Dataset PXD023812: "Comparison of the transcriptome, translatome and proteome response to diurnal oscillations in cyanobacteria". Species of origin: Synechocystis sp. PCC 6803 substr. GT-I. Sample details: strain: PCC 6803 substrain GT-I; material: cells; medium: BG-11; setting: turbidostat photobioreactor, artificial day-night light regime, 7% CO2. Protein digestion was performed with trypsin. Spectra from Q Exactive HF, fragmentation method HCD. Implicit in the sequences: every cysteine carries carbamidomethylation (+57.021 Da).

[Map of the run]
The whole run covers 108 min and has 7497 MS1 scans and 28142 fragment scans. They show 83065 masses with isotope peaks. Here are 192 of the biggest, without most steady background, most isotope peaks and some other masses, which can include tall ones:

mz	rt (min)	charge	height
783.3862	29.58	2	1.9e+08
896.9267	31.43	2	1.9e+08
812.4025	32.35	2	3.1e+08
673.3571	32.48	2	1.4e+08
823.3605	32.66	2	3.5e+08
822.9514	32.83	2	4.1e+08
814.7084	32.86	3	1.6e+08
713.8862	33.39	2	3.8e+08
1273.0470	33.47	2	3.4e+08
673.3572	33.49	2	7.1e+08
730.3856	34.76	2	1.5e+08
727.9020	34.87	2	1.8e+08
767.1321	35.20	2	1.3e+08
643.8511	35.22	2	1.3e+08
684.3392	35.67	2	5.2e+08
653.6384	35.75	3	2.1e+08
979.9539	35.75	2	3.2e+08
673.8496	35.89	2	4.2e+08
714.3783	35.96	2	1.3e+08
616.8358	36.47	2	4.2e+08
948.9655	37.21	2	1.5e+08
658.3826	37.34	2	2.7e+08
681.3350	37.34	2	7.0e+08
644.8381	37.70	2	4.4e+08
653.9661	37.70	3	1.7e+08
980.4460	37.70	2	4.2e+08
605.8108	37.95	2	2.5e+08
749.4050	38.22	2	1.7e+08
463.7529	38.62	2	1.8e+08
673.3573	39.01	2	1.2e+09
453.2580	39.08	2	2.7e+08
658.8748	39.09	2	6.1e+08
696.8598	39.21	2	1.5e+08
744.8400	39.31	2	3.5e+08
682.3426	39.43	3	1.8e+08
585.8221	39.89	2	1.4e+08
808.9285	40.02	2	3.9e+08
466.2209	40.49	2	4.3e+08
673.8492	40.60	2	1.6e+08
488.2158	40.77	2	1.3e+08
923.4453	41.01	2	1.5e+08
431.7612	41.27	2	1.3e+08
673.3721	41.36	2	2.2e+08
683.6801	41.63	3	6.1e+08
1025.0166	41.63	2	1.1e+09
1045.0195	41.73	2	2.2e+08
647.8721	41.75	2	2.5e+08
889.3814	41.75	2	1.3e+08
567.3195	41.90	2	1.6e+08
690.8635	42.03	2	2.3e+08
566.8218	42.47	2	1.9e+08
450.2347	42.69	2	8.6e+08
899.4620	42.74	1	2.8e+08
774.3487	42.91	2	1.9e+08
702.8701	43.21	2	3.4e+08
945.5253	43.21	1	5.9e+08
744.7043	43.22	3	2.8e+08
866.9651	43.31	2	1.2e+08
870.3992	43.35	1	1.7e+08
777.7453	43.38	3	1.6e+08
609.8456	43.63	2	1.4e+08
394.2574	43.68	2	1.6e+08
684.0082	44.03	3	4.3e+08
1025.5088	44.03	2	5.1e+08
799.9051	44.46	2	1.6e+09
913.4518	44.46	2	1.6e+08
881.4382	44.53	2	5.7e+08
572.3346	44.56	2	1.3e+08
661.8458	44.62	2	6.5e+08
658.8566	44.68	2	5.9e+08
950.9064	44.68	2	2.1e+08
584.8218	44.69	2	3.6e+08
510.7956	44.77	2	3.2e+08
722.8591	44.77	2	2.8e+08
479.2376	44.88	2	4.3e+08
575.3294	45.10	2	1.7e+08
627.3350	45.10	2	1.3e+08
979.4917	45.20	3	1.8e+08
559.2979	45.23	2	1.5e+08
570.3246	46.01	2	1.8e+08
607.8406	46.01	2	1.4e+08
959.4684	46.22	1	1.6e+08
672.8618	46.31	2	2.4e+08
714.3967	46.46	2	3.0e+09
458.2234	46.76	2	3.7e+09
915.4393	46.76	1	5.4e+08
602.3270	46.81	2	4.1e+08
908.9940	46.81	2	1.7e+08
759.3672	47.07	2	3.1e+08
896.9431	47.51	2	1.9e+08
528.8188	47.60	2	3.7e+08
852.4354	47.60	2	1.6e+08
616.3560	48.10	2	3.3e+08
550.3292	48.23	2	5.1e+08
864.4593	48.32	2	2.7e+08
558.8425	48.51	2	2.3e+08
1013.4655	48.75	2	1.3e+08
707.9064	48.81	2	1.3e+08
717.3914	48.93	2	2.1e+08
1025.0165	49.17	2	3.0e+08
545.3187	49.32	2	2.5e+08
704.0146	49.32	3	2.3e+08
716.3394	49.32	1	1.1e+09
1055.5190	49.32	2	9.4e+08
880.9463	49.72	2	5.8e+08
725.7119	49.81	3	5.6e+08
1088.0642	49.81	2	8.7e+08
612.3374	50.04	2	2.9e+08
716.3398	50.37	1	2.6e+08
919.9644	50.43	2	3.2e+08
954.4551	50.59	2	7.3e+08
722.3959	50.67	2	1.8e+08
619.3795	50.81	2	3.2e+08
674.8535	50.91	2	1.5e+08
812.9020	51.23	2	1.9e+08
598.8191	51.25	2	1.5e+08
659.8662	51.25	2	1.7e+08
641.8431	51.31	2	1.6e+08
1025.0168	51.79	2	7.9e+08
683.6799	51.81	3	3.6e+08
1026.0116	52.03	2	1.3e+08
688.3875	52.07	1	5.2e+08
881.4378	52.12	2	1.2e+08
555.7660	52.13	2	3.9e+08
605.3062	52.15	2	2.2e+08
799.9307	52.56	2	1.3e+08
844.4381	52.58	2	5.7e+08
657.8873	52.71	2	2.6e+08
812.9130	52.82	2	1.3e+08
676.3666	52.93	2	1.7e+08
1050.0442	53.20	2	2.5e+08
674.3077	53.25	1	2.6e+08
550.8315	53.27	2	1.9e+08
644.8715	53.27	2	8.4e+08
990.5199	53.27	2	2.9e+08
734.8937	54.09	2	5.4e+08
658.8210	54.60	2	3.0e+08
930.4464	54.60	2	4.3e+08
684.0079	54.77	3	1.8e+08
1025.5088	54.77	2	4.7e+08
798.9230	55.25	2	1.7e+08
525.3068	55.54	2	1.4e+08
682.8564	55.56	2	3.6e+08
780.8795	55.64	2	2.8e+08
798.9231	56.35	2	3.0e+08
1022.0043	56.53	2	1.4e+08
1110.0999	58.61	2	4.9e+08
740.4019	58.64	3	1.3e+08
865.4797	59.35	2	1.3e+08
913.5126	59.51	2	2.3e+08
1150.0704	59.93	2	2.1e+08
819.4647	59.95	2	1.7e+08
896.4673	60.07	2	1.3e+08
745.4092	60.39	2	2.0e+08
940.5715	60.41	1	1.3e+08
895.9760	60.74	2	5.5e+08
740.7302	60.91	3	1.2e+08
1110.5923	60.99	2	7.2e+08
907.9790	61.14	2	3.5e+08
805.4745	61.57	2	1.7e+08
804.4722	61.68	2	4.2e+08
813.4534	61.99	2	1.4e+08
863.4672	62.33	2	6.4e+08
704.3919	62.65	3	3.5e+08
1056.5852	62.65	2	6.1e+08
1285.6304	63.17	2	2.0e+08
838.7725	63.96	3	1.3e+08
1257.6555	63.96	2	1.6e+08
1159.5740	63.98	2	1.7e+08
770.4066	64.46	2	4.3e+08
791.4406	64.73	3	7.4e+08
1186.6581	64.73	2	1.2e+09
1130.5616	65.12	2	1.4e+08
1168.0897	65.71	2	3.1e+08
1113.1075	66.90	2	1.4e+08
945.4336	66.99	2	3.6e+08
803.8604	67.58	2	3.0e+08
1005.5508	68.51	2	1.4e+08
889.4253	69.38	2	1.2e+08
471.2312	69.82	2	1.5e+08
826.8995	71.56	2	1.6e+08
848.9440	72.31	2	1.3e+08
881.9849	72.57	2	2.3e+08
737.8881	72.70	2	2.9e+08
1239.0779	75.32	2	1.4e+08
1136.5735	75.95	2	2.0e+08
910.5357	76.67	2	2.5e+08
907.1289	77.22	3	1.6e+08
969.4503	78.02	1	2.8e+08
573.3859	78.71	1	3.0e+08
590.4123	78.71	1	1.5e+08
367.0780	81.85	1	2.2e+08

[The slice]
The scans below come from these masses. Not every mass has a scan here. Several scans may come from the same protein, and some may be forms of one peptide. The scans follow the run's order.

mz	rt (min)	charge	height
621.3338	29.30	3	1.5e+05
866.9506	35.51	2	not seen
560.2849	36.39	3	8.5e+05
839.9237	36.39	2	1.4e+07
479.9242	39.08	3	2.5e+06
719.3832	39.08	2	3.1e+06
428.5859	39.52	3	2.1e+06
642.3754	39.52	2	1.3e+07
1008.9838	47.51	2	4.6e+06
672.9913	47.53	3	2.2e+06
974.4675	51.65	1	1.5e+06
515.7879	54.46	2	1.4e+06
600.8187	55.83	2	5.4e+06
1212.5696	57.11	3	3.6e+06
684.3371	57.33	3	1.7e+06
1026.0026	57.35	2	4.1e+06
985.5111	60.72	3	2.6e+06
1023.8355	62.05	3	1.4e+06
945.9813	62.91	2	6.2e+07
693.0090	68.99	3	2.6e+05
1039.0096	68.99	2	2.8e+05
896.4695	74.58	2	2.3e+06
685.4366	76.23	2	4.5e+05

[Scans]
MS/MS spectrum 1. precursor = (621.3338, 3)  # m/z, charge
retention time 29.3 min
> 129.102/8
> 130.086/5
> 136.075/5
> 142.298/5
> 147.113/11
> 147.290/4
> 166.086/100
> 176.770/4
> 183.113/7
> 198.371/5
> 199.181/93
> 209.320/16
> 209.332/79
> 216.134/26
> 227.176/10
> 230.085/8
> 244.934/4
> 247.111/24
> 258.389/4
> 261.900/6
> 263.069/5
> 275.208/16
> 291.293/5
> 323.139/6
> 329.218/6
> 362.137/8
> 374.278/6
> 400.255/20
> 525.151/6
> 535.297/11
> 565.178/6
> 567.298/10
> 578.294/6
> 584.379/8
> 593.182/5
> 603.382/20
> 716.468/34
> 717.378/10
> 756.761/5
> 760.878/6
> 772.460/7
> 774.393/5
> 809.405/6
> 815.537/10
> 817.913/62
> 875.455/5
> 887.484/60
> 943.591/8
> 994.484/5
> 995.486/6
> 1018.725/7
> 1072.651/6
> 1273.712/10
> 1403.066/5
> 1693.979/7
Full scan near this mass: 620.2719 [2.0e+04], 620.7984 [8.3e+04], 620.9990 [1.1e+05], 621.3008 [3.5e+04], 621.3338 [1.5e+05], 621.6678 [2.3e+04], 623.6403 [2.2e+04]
Fragment matches:
  147.113 y1
  275.208 y2
  374.278 y3
  603.382 y5
  716.468 y6
  815.537 y7
  943.591 y8
  1273.712 y11
  717.378 y12 2+
  774.393 y13 2+
  817.913 y14 2+
  227.176 b2
  129.102 y1-H2O
  130.086 y1-NH3
  809.405 y14-NH3 2+
  199.181 a2
Assignment: LISNCSDQQVLTQVKK as its M+1 isotope (99%)
Protein: CRISPR type III-associated protein domain-containing protein (sll7085, Q6ZEB3)

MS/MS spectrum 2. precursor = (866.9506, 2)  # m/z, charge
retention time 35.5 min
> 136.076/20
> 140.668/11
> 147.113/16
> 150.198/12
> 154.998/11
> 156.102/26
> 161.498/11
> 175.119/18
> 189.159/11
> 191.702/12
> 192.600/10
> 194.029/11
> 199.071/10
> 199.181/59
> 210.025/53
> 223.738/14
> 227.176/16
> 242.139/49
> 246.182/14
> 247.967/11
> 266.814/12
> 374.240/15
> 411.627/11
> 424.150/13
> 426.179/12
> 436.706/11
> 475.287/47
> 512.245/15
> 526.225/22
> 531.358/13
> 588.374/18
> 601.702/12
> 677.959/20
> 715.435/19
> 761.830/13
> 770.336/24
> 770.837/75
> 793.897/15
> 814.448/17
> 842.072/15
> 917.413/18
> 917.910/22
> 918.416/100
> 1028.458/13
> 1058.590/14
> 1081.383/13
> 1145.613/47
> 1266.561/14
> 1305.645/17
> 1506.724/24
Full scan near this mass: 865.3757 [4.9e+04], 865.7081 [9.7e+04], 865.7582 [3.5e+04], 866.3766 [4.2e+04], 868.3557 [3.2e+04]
Fragment matches:
  147.113 y1
  246.182 y2
  374.240 y3
  475.287 y4
  588.374 y5
  1058.590 y9
  1145.613 y10
  1305.645 y11
  1506.724 y13
  227.176 b2
  1028.458 b9-H2O
  199.181 a2
Assignment: LISNCSDQQVLTQVK (99%)
Protein: CRISPR type III-associated protein domain-containing protein (sll7085, Q6ZEB3)

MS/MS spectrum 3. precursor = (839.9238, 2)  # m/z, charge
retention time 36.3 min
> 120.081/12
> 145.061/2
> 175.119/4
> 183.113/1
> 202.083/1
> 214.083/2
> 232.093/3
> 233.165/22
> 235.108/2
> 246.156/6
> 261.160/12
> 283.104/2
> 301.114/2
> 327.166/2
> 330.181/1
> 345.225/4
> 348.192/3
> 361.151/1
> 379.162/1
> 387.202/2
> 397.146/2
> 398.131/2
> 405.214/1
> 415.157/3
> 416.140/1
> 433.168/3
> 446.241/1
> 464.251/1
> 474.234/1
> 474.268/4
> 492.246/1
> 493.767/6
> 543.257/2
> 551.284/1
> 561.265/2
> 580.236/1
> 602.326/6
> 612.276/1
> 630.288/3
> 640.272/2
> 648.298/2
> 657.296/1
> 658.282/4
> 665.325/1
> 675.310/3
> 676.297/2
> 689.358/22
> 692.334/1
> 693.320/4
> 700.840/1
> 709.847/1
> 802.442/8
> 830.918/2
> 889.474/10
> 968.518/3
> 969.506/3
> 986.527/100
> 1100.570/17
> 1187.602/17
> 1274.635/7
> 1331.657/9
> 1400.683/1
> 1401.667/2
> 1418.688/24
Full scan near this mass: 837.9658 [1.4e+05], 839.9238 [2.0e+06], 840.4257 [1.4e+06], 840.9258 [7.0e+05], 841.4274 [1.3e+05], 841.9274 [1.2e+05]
Fragment matches:
  175.119 y1
  246.156 y2
  345.225 y3
  474.268 y4
  602.326 y5
  689.358 y6
  802.442 y7
  889.474 y8
  986.527 y9
  493.767 y9 2+
  1100.570 y10
  1187.602 y11
  1274.635 y12
  1331.657 y13
  1418.688 y14
  709.847 y14 2+
  261.160 b2
  348.192 b3
  405.214 b4
  492.246 b5
  693.320 b7
  968.518 y9-H2O
  969.506 y9-NH3
  1400.683 y14-H2O
  1401.667 y14-NH3
  700.840 y14-H2O 2+
  330.181 b3-H2O
  387.202 b4-H2O
  474.234 b5-H2O
  561.265 b6-H2O
  675.310 b7-H2O
  676.297 b7-NH3
  233.165 a2
  464.251 a5
  665.325 a7
  830.918 precursor-H2O 2+
  145.061 SG internal
  202.083 SN internal
  214.083 SGS-H2O internal
  232.093 SGS internal
  235.108 FS internal
  379.162 FSGS internal
  120.081 F immonium
Assignment: LFSGSSNPSLSQEVAR (99%)
Protein: Ribose-phosphate pyrophosphokinase (prs, Q55848)

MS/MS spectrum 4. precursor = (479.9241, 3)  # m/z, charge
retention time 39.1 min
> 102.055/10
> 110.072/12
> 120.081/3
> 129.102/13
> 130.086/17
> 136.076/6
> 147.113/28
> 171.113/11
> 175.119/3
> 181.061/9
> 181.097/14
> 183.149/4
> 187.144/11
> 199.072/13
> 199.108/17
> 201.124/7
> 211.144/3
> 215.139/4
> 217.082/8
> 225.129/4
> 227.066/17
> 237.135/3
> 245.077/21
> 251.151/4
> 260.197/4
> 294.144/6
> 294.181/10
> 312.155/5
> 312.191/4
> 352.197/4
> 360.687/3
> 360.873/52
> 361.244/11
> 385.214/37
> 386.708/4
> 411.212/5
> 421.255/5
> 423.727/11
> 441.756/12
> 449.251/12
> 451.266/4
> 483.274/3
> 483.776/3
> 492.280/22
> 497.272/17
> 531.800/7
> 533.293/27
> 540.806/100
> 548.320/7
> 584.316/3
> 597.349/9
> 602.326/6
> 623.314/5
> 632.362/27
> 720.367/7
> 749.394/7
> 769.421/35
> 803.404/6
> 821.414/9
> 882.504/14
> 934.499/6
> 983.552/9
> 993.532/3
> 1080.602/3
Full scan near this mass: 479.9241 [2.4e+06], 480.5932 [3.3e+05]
Fragment matches:
  147.113 y1
  260.197 y2
  361.244 y3
  533.293 y5
  632.362 y6
  769.421 y7
  385.214 y7 2+
  882.504 y8
  441.756 y8 2+
  983.552 y9
  492.280 y9 2+
  1080.602 y10
  540.806 y10 2+
  360.873 y10 3+
  597.349 y11 2+
  245.077 b2
  129.102 y1-H2O
  130.086 y1-NH3
  483.274 y9-H2O 2+
  531.800 y10-H2O 2+
  227.066 b2-H2O
  102.055 a1
  217.082 a2
  171.113 PT-CO internal
  181.097 PT-H2O internal
  183.149 LP-CO internal
  187.144 TI-CO internal
  199.108 PT internal
  211.144 LP internal
  215.139 TI internal
  237.135 HV internal
  251.151 IH internal
  294.181 LPT-H2O internal
  312.191 LPT internal
  352.197 TIH internal
  449.251 PTIH internal
  451.266 TIHV internal
  548.320 PTIHV internal
  110.072 H immonium
  483.776 y9-H2O 2+ isotope
Assignment: EDLPTIHVGDTIK (99%)
Protein: Large ribosomal subunit protein bL19 (rplS, P36239)

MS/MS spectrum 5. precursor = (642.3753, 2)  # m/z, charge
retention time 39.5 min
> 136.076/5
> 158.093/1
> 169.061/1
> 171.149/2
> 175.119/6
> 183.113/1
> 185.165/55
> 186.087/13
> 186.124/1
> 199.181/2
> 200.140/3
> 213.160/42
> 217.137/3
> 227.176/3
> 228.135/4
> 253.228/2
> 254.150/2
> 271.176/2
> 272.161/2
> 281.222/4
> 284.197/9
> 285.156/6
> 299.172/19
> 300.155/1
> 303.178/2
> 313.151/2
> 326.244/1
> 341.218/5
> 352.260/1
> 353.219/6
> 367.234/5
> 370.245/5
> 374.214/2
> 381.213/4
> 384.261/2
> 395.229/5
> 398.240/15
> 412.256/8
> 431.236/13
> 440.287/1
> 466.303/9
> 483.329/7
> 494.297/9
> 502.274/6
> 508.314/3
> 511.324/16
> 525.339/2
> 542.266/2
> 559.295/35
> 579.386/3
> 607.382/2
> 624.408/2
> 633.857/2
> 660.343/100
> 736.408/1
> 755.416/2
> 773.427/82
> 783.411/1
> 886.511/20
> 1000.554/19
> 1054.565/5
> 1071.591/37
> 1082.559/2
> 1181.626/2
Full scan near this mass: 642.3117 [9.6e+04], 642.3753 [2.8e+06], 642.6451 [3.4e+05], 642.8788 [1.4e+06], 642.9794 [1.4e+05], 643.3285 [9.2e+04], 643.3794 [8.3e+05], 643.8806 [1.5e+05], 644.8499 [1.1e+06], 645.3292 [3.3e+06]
Fragment matches:
  175.119 y1
  303.178 y2
  374.214 y3
  431.236 y4
  502.274 y5
  559.295 y6
  660.343 y7
  773.427 y8
  886.511 y9
  1000.554 y10
  1071.591 y11
  213.160 b2
  284.197 b3
  398.240 b4
  511.324 b5
  624.408 b6
  158.093 y1-NH3
  542.266 y6-NH3
  755.416 y8-H2O
  1054.565 y11-NH3
  381.213 b4-NH3
  494.297 b5-NH3
  607.382 b6-NH3
  185.165 a2
  370.245 a4
  483.329 a5
  633.857 precursor-NH3 2+
  186.087 AN internal
  199.181 LI-CO internal
  200.140 NL-CO internal
  227.176 LI internal
  228.135 NL internal
  254.150 ITG-H2O internal
  272.161 ITG internal
  285.156 VAN internal
  299.172 ANL internal
  341.218 NLI internal
  412.256 ANLI internal
Assignment: LVANLITGAGAQR (99%)
Protein: Ribose-phosphate pyrophosphokinase (prs, Q55848)

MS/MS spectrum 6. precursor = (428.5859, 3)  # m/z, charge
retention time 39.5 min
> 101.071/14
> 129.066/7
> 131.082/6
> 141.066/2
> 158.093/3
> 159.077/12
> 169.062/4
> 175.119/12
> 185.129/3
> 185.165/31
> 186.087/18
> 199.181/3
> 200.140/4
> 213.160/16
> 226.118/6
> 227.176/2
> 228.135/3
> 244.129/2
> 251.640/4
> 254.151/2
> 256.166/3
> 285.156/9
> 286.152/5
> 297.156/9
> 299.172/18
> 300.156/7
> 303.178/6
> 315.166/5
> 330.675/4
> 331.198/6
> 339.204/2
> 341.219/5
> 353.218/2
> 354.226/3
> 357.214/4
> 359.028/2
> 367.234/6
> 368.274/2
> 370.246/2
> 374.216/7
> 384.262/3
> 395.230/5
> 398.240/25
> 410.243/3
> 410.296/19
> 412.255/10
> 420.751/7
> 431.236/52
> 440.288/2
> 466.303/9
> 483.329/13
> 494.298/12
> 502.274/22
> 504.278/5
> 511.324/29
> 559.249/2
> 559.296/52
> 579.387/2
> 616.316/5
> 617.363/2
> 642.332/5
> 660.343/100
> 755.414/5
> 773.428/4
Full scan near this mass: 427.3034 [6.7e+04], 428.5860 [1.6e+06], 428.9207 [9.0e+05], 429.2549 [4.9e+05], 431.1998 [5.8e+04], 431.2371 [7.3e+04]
The same neutral mass as scan 5, in a different charge state and at about the same time. Recurring here: scan 5's y1, y2, y3, y4, y5, y6, y7 and y8.
Fragment matches:
  175.119 y1
  303.178 y2
  374.216 y3
  431.236 y4
  502.274 y5
  251.640 y5 2+
  559.296 y6
  660.343 y7
  330.675 y7 2+
  773.428 y8
  213.160 b2
  398.240 b4
  511.324 b5
  158.093 y1-NH3
  286.152 y2-NH3
  642.332 y7-H2O
  755.414 y8-H2O
  494.298 b5-NH3
  185.165 a2
  370.246 a4
  483.329 a5
  129.066 GA internal
  131.082 TG-CO internal
  141.066 TG-H2O internal
  159.077 TG internal
  186.087 AN internal
  199.181 LI-CO internal
  200.140 NL-CO internal
  227.176 LI internal
  228.135 NL internal
  285.156 VAN internal
  299.172 ANL internal
  341.219 NLI internal
  412.255 ANLI internal
  101.071 Q immonium
Assignment: LVANLITGAGAQR (99%)
Protein: Ribose-phosphate pyrophosphokinase (prs, Q55848)

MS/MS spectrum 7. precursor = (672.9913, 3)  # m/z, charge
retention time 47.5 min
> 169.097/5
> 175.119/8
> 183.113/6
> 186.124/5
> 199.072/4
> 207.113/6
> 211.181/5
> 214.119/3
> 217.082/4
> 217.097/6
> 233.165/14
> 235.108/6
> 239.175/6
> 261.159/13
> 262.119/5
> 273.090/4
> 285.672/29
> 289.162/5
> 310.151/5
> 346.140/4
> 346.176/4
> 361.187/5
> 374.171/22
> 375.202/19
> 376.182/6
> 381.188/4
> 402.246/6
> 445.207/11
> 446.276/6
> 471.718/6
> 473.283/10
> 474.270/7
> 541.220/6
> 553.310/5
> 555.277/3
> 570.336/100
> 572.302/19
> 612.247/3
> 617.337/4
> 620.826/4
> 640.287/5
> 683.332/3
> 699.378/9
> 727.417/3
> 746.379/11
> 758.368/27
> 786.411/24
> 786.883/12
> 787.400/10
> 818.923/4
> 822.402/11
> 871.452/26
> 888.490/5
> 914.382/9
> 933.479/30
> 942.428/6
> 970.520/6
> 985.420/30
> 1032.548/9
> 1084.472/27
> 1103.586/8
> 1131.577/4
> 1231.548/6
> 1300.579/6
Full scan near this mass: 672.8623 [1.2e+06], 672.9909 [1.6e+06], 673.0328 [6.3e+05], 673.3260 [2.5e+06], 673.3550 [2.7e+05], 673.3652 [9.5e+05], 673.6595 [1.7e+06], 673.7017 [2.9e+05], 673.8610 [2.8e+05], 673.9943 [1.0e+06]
Fragment matches:
  175.119 y1
  289.162 y2
  402.246 y3
  473.283 y4
  570.336 y5
  285.672 y5 2+
  699.378 y6
  786.411 y7
  933.479 y8
  1032.548 y9
  1103.586 y10
  620.826 y11 2+
  786.883 y14 2+
  822.402 y15 2+
  374.171 b3
  445.207 b4
  914.382 b8
  985.420 b9
  1231.548 b11
  553.310 y5-NH3
  1300.579 b12-H2O
  183.113 a2
  346.176 a3
  169.097 PA internal
  199.072 SE-H2O internal
  207.113 YA-CO internal
  217.082 SE internal
  235.108 YA internal
  310.151 ATH internal
  381.188 ATHA internal
Assignment: [Gln->pyro-Glu]-QVYACATHAVFSEPAINR (99%)
Protein: Ribose-phosphate pyrophosphokinase (prs, Q55848)
Looks chimeric with: IFNVLGEPVDNK [z=2] - b2 261.159, b3 375.202, y3 376.182, b4 474.270, y5 572.302, y7 758.368, y8 871.452, y9 970.520

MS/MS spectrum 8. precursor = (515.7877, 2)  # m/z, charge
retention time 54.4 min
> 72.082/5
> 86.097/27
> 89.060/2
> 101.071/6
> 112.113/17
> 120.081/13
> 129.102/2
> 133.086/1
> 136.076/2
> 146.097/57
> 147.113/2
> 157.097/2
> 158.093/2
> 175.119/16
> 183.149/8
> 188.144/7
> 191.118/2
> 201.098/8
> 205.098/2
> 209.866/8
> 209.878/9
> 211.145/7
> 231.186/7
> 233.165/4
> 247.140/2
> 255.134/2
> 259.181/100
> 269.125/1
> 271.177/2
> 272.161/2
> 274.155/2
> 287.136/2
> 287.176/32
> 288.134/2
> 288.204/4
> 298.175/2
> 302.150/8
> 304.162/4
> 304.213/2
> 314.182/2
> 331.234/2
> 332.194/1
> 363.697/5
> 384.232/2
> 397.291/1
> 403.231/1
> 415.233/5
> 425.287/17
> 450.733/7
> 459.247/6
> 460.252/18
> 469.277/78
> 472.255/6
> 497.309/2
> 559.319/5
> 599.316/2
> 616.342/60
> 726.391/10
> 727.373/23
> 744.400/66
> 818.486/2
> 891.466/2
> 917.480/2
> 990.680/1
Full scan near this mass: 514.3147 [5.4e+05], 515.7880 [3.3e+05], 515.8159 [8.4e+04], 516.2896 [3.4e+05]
Fragment matches:
  175.119 y1
  304.162 y2
  403.231 y3
  460.252 y4
  559.319 y5
  616.342 y6
  744.400 y7
  891.466 y8
  287.176 b2
  415.233 b3
  472.255 b4
  158.093 y1-NH3
  287.136 y2-NH3
  599.316 y6-NH3
  726.391 y7-H2O
  727.373 y7-NH3
  363.697 y7-H2O 2+
  112.113 a1
  259.181 a2
  129.102 GV-CO internal
  157.097 GV internal
  72.082 V immonium
  86.097 L/I immonium
  101.071 Q immonium
  120.081 F immonium
Assignment: [Delta:H(2)C(2)]-IFQGVGVER (80%)
Protein: Large ribosomal subunit protein bL19 (rplS, P36239), if the peptide is right

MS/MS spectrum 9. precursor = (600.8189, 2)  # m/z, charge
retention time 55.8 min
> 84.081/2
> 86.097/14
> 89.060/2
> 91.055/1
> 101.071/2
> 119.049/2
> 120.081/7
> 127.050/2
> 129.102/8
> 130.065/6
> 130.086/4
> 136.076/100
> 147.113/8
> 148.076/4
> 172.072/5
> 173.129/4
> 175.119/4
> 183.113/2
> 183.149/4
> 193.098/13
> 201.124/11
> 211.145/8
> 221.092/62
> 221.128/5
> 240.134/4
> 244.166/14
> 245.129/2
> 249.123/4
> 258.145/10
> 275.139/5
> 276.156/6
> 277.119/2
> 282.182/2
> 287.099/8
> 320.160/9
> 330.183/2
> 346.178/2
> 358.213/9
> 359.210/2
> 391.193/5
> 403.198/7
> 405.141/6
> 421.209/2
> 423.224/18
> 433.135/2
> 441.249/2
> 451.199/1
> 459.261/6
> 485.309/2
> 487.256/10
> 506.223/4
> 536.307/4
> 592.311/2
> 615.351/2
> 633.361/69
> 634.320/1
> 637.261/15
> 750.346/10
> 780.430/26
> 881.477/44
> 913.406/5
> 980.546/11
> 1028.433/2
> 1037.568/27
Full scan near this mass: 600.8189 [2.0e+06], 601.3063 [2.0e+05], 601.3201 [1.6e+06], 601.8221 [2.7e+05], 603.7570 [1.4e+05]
Fragment matches:
  147.113 y1
  276.156 y2
  423.224 y3
  536.307 y4
  633.361 y5
  780.430 y6
  881.477 y7
  980.546 y8
  1037.568 y9
  221.092 b2
  320.160 b3
  421.209 b4
  129.102 y1-H2O
  130.086 y1-NH3
  258.145 y2-H2O
  615.351 y5-H2O
  403.198 b4-H2O
  193.098 a2
  592.311 precursor-NH3 2+
  173.129 VT-CO internal
  183.113 VT-H2O internal
  183.149 PL-CO internal
  201.124 VT internal
  211.145 PL internal
  221.128 TF-CO internal
  245.129 FP internal
  249.123 TF internal
  277.119 FE internal
  346.178 TFP internal
  358.213 FPL internal
  459.261 TFPL internal
  487.256 PLFE internal
  84.081 K-NH3 immonium
  86.097 L/I immonium
  120.081 F immonium
  136.076 Y immonium
Assignment: YGVTFPLFEK (99%)
Protein: Hydroperoxy fatty acid reductase gpx1 (gpx1, P74250)

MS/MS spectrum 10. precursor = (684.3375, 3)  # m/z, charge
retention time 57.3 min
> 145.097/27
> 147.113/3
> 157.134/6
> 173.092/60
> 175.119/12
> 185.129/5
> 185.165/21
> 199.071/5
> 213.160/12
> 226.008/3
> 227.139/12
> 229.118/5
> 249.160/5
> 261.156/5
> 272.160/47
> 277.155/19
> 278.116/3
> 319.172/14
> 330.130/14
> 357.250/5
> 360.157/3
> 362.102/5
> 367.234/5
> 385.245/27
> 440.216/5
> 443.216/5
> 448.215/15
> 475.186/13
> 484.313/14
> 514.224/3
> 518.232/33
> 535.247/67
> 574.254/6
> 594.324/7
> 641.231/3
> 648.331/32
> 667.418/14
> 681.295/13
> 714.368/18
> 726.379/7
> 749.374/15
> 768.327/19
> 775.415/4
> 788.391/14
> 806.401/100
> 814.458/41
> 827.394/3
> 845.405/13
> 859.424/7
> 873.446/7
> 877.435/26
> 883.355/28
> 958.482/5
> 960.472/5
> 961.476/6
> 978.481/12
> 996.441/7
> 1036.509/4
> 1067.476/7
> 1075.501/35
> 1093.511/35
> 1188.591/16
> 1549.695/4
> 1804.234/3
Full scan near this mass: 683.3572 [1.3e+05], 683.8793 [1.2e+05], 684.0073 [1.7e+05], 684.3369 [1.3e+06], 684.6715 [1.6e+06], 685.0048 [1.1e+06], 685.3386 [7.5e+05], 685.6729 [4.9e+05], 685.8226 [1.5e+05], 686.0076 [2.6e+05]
Fragment matches:
  175.119 y1
  319.172 y3
  448.215 y4
  535.247 y5
  648.331 y6
  749.374 y7
  806.401 y8
  877.435 y9
  978.481 y10
  1093.511 y11
  173.092 b2
  272.160 b3
  385.245 b4
  484.313 b5
  714.368 b7
  845.405 b8
  958.482 b9
  788.391 y8-H2O
  859.424 y9-H2O
  960.472 y10-H2O
  1075.501 y11-H2O
  1188.591 y12-H2O
  1549.695 y15-H2O
  367.234 b4-H2O
  827.394 b8-H2O
  145.097 a2
  357.250 a4
  185.165 VL-CO internal
  213.160 VL internal
  229.118 ID internal
  330.130 VDD internal
  360.157 DMI internal
  362.102 DDM internal
  443.216 LVDD internal
  475.186 DDMI internal
  961.476 y10-H2O isotope
Assignment: TAVLVDDMIDTAGTLSEGSR (99%)
Protein: Ribose-phosphate pyrophosphokinase (prs, Q55848)

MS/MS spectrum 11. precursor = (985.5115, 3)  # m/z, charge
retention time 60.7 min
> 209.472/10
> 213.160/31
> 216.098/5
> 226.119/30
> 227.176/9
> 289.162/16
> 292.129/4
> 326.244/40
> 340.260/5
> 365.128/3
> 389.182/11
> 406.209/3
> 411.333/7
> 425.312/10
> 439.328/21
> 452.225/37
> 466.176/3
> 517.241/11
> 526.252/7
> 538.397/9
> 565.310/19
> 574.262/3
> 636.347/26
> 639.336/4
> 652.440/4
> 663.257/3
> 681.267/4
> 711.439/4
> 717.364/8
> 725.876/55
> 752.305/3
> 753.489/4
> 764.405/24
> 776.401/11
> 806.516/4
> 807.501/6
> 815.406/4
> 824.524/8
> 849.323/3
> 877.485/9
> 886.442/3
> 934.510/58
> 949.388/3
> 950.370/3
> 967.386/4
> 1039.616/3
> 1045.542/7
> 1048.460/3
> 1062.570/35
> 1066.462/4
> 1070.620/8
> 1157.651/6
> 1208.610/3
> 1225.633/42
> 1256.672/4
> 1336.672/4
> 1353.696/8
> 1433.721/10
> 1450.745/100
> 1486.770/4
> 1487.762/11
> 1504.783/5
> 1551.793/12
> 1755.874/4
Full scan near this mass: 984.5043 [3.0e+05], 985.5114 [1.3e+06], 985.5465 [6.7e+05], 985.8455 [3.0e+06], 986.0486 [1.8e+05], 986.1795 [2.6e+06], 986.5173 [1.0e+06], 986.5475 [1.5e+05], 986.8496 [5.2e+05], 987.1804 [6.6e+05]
Fragment matches:
  289.162 y2
  452.225 y3
  565.310 y4
  636.347 y5
  764.405 y6
  877.485 y7
  934.510 y8
  1062.570 y9
  1225.633 y10
  1353.696 y11
  1450.745 y12
  725.876 y12 2+
  1551.793 y13
  776.401 y13 2+
  1755.874 y15
  213.160 b2
  326.244 b3
  439.328 b4
  538.397 b5
  652.440 b6
  753.489 b7
  824.524 b8
  1039.616 b10
  1256.672 b12
  1504.783 b14
  1045.542 y9-NH3
  1208.610 y10-NH3
  1336.672 y11-NH3
  1433.721 y12-NH3
  717.364 y12-NH3 2+
  806.516 b8-H2O
  807.501 b8-NH3
  1486.770 b14-H2O
  1487.762 b14-NH3
  411.333 a4
  216.098 NT internal
  226.119 PQ internal
  227.176 LL internal
  292.129 QY internal
  340.260 LLI internal
  365.128 CGF internal
  389.182 PQY internal
  466.176 CGFT internal
  517.241 PQYQ internal
  574.262 PQYQG internal
Assignment: VLLIVNTASQCGFTPQYQGLQALYNR (99%)
Protein: Hydroperoxy fatty acid reductase gpx1 (gpx1, P74250)

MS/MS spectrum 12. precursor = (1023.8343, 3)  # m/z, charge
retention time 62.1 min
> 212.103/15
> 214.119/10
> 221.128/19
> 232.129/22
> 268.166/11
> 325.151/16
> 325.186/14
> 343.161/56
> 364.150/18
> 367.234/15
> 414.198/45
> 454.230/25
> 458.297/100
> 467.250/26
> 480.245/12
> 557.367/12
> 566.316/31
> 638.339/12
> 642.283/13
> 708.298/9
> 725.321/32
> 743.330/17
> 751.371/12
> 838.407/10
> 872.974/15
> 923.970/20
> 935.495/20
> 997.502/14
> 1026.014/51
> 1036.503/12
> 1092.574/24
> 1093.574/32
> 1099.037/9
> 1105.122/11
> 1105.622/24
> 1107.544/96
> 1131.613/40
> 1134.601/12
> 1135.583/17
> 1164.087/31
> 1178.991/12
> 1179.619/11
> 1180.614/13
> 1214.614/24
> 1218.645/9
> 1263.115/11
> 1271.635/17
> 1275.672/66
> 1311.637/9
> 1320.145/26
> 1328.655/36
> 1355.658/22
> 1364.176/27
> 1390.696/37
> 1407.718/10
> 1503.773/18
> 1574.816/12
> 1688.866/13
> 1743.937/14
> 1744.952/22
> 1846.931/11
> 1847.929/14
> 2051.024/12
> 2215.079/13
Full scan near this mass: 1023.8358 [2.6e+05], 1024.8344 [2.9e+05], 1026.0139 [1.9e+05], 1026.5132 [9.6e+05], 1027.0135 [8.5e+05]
Fragment matches:
  480.245 y4
  751.371 y6
  935.495 y8
  1131.613 y10
  566.316 y10 2+
  1218.645 y11
  1275.672 y12
  638.339 y12 2+
  1390.696 y13
  1503.773 y14
  1574.816 y15
  1688.866 y16
  1846.931 y18
  923.970 y18 2+
  997.502 y19 2+
  2051.024 y20
  1026.014 y20 2+
  1107.544 y21 2+
  1164.087 y22 2+
  1214.614 y23 2+
  1271.635 y24 2+
  1328.655 y25 2+
  1364.176 y26 2+
  343.161 b3
  414.198 b4
  642.283 b6
  743.330 b7
  1099.037 y21-NH3 2+
  1263.115 y24-NH3 2+
  1320.145 y25-NH3 2+
  1355.658 y26-NH3 2+
  325.151 b3-H2O
  725.321 b7-H2O
  838.407 b8-H2O
  268.166 PVA internal
  1847.929 y18 isotope
Assignment: [Acetyl]-TAQANNTIYGFSANALDGSPVALRDFEGK (99%)
Protein: Hydroperoxy fatty acid reductase gpx1 (gpx1, P74250)

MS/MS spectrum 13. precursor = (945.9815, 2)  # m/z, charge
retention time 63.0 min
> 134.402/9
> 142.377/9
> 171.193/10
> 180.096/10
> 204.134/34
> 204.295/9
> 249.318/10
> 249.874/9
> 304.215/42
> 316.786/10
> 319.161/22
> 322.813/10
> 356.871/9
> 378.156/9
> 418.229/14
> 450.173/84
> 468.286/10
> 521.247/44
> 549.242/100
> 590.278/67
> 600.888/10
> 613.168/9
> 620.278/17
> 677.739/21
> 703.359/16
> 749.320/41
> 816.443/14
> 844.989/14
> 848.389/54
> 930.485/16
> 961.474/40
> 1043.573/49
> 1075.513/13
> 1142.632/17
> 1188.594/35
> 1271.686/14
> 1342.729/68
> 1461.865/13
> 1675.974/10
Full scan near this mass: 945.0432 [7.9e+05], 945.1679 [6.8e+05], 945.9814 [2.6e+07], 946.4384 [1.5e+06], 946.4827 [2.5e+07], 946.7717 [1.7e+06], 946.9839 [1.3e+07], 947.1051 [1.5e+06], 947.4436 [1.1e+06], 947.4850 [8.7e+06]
Fragment matches:
  204.134 y2
  319.161 y3
  418.229 y4
  590.278 y6
  703.359 y7
  816.443 y8
  930.485 y9
  1043.573 y10
  1142.632 y11
  1271.686 y12
  1342.729 y13
  450.173 b4
  549.242 b5
  620.278 b6
  749.320 b7
  848.389 b8
  961.474 b9
  1075.513 b10
  1188.594 b11
  521.247 a5
Assignment: [Gln->pyro-Glu]-QSHNVAEVLNLIGDVDGK (99%)
Protein: Ribose-phosphate pyrophosphokinase (prs, Q55848)

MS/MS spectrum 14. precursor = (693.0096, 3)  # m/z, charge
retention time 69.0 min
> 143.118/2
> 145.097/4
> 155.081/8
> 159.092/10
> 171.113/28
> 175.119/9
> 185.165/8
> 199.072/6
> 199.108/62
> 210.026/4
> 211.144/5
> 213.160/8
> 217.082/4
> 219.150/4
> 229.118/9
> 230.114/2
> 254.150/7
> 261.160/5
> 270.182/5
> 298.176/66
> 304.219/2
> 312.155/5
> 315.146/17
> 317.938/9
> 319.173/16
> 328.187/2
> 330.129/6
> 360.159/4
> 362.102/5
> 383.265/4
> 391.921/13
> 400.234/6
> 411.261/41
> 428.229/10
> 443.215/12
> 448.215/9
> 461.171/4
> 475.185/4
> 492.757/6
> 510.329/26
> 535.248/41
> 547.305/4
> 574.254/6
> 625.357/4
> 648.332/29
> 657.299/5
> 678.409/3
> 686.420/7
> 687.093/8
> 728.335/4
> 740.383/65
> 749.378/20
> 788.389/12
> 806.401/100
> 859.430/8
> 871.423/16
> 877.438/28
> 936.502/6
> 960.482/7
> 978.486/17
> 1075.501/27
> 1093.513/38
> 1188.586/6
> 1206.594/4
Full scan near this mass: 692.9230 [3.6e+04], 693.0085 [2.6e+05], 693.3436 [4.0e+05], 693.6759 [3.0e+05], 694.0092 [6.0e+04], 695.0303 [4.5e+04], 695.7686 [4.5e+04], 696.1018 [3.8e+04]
Against scan 10, this peptide measures about 26.02 Da heavier. The peaks in common include scan 10's y4, y5, y6, y7, y8, y9, y10 and y11. Shifted by that mass: that scan's b2 to 199.108, b3 to 298.176, b4 to 411.261, b5 to 510.329, b7 to 740.383.
Fragment matches:
  175.119 y1
  319.173 y3
  448.215 y4
  535.248 y5
  648.332 y6
  749.378 y7
  806.401 y8
  877.438 y9
  978.486 y10
  1093.513 y11
  1206.594 y12
  199.108 b2
  298.176 b3
  411.261 b4
  510.329 b5
  625.357 b6
  740.383 b7
  871.423 b8
  788.389 y8-H2O
  859.430 y9-H2O
  960.482 y10-H2O
  1075.501 y11-H2O
  1188.586 y12-H2O
  171.113 a2
  270.182 a3
  383.265 a4
  185.165 VL-CO internal
  199.072 DT-H2O internal
  213.160 VL internal
  217.082 DT internal
  229.118 ID internal
  230.114 TAG internal
  328.187 LVD internal
  330.129 VDD internal
  360.159 DMI internal
  362.102 DDM internal
  443.215 LVDD internal
  461.171 VDDM internal
  475.185 DDMI internal
Assignment: [Delta:H(2)C(2)]-TAVLVDDMIDTAGTLSEGSR (90%)
Protein: Ribose-phosphate pyrophosphokinase (prs, Q55848)

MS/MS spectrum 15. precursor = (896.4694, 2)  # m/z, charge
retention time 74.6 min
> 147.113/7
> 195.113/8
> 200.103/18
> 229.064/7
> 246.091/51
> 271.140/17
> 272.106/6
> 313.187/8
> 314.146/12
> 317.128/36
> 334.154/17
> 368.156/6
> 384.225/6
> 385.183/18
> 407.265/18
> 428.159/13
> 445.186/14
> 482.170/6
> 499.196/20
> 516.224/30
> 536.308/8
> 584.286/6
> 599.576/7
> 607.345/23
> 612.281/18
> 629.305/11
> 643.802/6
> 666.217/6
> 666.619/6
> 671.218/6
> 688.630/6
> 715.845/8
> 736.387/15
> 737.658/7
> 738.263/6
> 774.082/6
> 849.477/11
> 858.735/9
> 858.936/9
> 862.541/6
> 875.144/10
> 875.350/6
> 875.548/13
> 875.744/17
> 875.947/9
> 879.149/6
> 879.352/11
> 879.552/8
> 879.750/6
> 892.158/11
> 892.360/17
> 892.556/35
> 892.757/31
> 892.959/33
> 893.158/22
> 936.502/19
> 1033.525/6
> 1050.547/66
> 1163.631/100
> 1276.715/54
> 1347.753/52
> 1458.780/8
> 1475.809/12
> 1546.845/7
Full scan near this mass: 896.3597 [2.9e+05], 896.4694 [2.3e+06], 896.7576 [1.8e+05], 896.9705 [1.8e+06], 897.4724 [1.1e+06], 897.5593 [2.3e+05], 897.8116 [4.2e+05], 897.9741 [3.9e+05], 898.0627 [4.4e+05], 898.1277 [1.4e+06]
Fragment matches:
  147.113 y1
  407.265 y3
  536.308 y4
  607.345 y5
  736.387 y6
  849.477 y7
  936.502 y8
  1050.547 y9
  1163.631 y10
  1276.715 y11
  1347.753 y12
  1475.809 y13
  1546.845 y14
  246.091 b2
  317.128 b3
  445.186 b4
  516.224 b5
  629.305 b6
  1033.525 y9-NH3
  1458.780 y13-NH3
  229.064 b2-NH3
  428.159 b4-NH3
  499.196 b5-NH3
  612.281 b6-NH3
  200.103 AQ internal
  271.140 AQA internal
  313.187 QAI internal
  314.146 NAQ internal
  384.225 AQAI internal
  385.183 NAQA internal
Assignment: MNAQAIINSIEAEFLK (99%)
Protein: Large ribosomal subunit protein bL19 (rplS, P36239)

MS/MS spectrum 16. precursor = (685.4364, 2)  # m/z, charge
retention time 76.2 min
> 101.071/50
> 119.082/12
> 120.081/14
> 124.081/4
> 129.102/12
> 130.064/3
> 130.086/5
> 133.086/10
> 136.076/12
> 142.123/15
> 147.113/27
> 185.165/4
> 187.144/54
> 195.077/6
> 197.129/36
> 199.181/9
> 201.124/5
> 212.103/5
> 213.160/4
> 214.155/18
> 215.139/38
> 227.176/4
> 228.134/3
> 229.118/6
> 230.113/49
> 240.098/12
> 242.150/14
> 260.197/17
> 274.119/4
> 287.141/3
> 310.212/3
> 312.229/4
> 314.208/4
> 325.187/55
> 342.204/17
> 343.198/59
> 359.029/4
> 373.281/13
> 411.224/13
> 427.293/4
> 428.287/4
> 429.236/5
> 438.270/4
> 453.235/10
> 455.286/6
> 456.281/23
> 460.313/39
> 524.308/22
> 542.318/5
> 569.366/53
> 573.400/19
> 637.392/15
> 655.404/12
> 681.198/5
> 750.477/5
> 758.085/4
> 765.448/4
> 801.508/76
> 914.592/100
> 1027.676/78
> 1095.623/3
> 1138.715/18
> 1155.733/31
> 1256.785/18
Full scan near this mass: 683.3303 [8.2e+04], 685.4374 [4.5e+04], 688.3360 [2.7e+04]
Fragment matches:
  147.113 y1
  260.197 y2
  373.281 y3
  460.313 y4
  573.400 y5
  801.508 y7
  914.592 y8
  1027.676 y9
  1155.733 y10
  1256.785 y11
  215.139 b2
  343.198 b3
  456.281 b4
  569.366 b5
  129.102 y1-H2O
  130.086 y1-NH3
  1138.715 y10-NH3
  197.129 b2-H2O
  325.187 b3-H2O
  438.270 b4-H2O
  187.144 a2
  428.287 a4
  199.181 LI-CO internal
  201.124 LS internal
  212.103 TQ-H2O internal
  214.155 QL-CO internal
  227.176 LI internal
  229.118 ID internal
  230.113 TQ internal
  242.150 QL internal
  314.208 LLS internal
  342.204 LID internal
  427.293 LLSL internal
  429.236 DLLS internal
  455.286 LIDL internal
  101.071 Q immonium
Assignment: ITQLIDLLSLLK (99%)
Protein: CRISPR type III-associated protein domain-containing protein (sll7085, Q6ZEB3)

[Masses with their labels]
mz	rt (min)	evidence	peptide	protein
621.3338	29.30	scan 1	LISNCSDQQVLTQVKK as its M+1 isotope	CRISPR type III-associated protein domain-containing protein (Q6ZEB3)
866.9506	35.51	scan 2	LISNCSDQQVLTQVK	CRISPR type III-associated protein domain-containing protein (Q6ZEB3)
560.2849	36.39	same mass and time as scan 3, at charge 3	LFSGSSNPSLSQEVAR	prs
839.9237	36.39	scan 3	LFSGSSNPSLSQEVAR	prs
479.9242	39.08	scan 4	EDLPTIHVGDTIK	rplS
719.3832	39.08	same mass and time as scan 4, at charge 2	EDLPTIHVGDTIK	rplS
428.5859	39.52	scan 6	LVANLITGAGAQR	prs
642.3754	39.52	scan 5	LVANLITGAGAQR	prs
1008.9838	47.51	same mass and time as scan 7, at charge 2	[Gln->pyro-Glu]-QVYACATHAVFSEPAINR	prs
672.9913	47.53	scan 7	[Gln->pyro-Glu]-QVYACATHAVFSEPAINR	prs
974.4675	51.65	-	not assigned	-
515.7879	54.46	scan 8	[Delta:H(2)C(2)]-IFQGVGVER (uncertain)	rplS, if the peptide is right
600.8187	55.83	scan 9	YGVTFPLFEK	gpx1
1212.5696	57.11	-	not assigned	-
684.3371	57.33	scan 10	TAVLVDDMIDTAGTLSEGSR	prs
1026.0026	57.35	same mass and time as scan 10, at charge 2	TAVLVDDMIDTAGTLSEGSR	prs
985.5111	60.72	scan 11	VLLIVNTASQCGFTPQYQGLQALYNR	gpx1
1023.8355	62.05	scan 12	[Acetyl]-TAQANNTIYGFSANALDGSPVALRDFEGK	gpx1
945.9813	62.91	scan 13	[Gln->pyro-Glu]-QSHNVAEVLNLIGDVDGK	prs
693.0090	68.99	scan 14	[Delta:H(2)C(2)]-TAVLVDDMIDTAGTLSEGSR	prs
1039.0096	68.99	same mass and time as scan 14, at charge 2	[Delta:H(2)C(2)]-TAVLVDDMIDTAGTLSEGSR	prs
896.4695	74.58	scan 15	MNAQAIINSIEAEFLK	rplS
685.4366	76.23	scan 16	ITQLIDLLSLLK	CRISPR type III-associated protein domain-containing protein (Q6ZEB3)

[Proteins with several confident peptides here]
- Scans 1, 2 and 16: 3 peptides of CRISPR type III-associated protein domain-containing protein (sll7085, Q6ZEB3). These scans cover residues 188-203 and 421-432 of its 576 residues.
- Scans 3, 5, 6, 7, 10, 13 and 14: 5 peptides of Ribose-phosphate pyrophosphokinase (prs, Q55848). These scans cover residues 27-42, 132-144, 217-254 and 263-280 of its 333 residues.
- Scans 4 and 15: 2 peptides of Large ribosomal subunit protein bL19 (rplS, P36239). These scans cover residues 3-31 of its 122 residues. Scan 8 may belong here too.
- Scans 9, 11 and 12: 3 peptides of Hydroperoxy fatty acid reductase gpx1 (gpx1, P74250). These scans cover residues 2-56 and 91-100 of its 169 residues.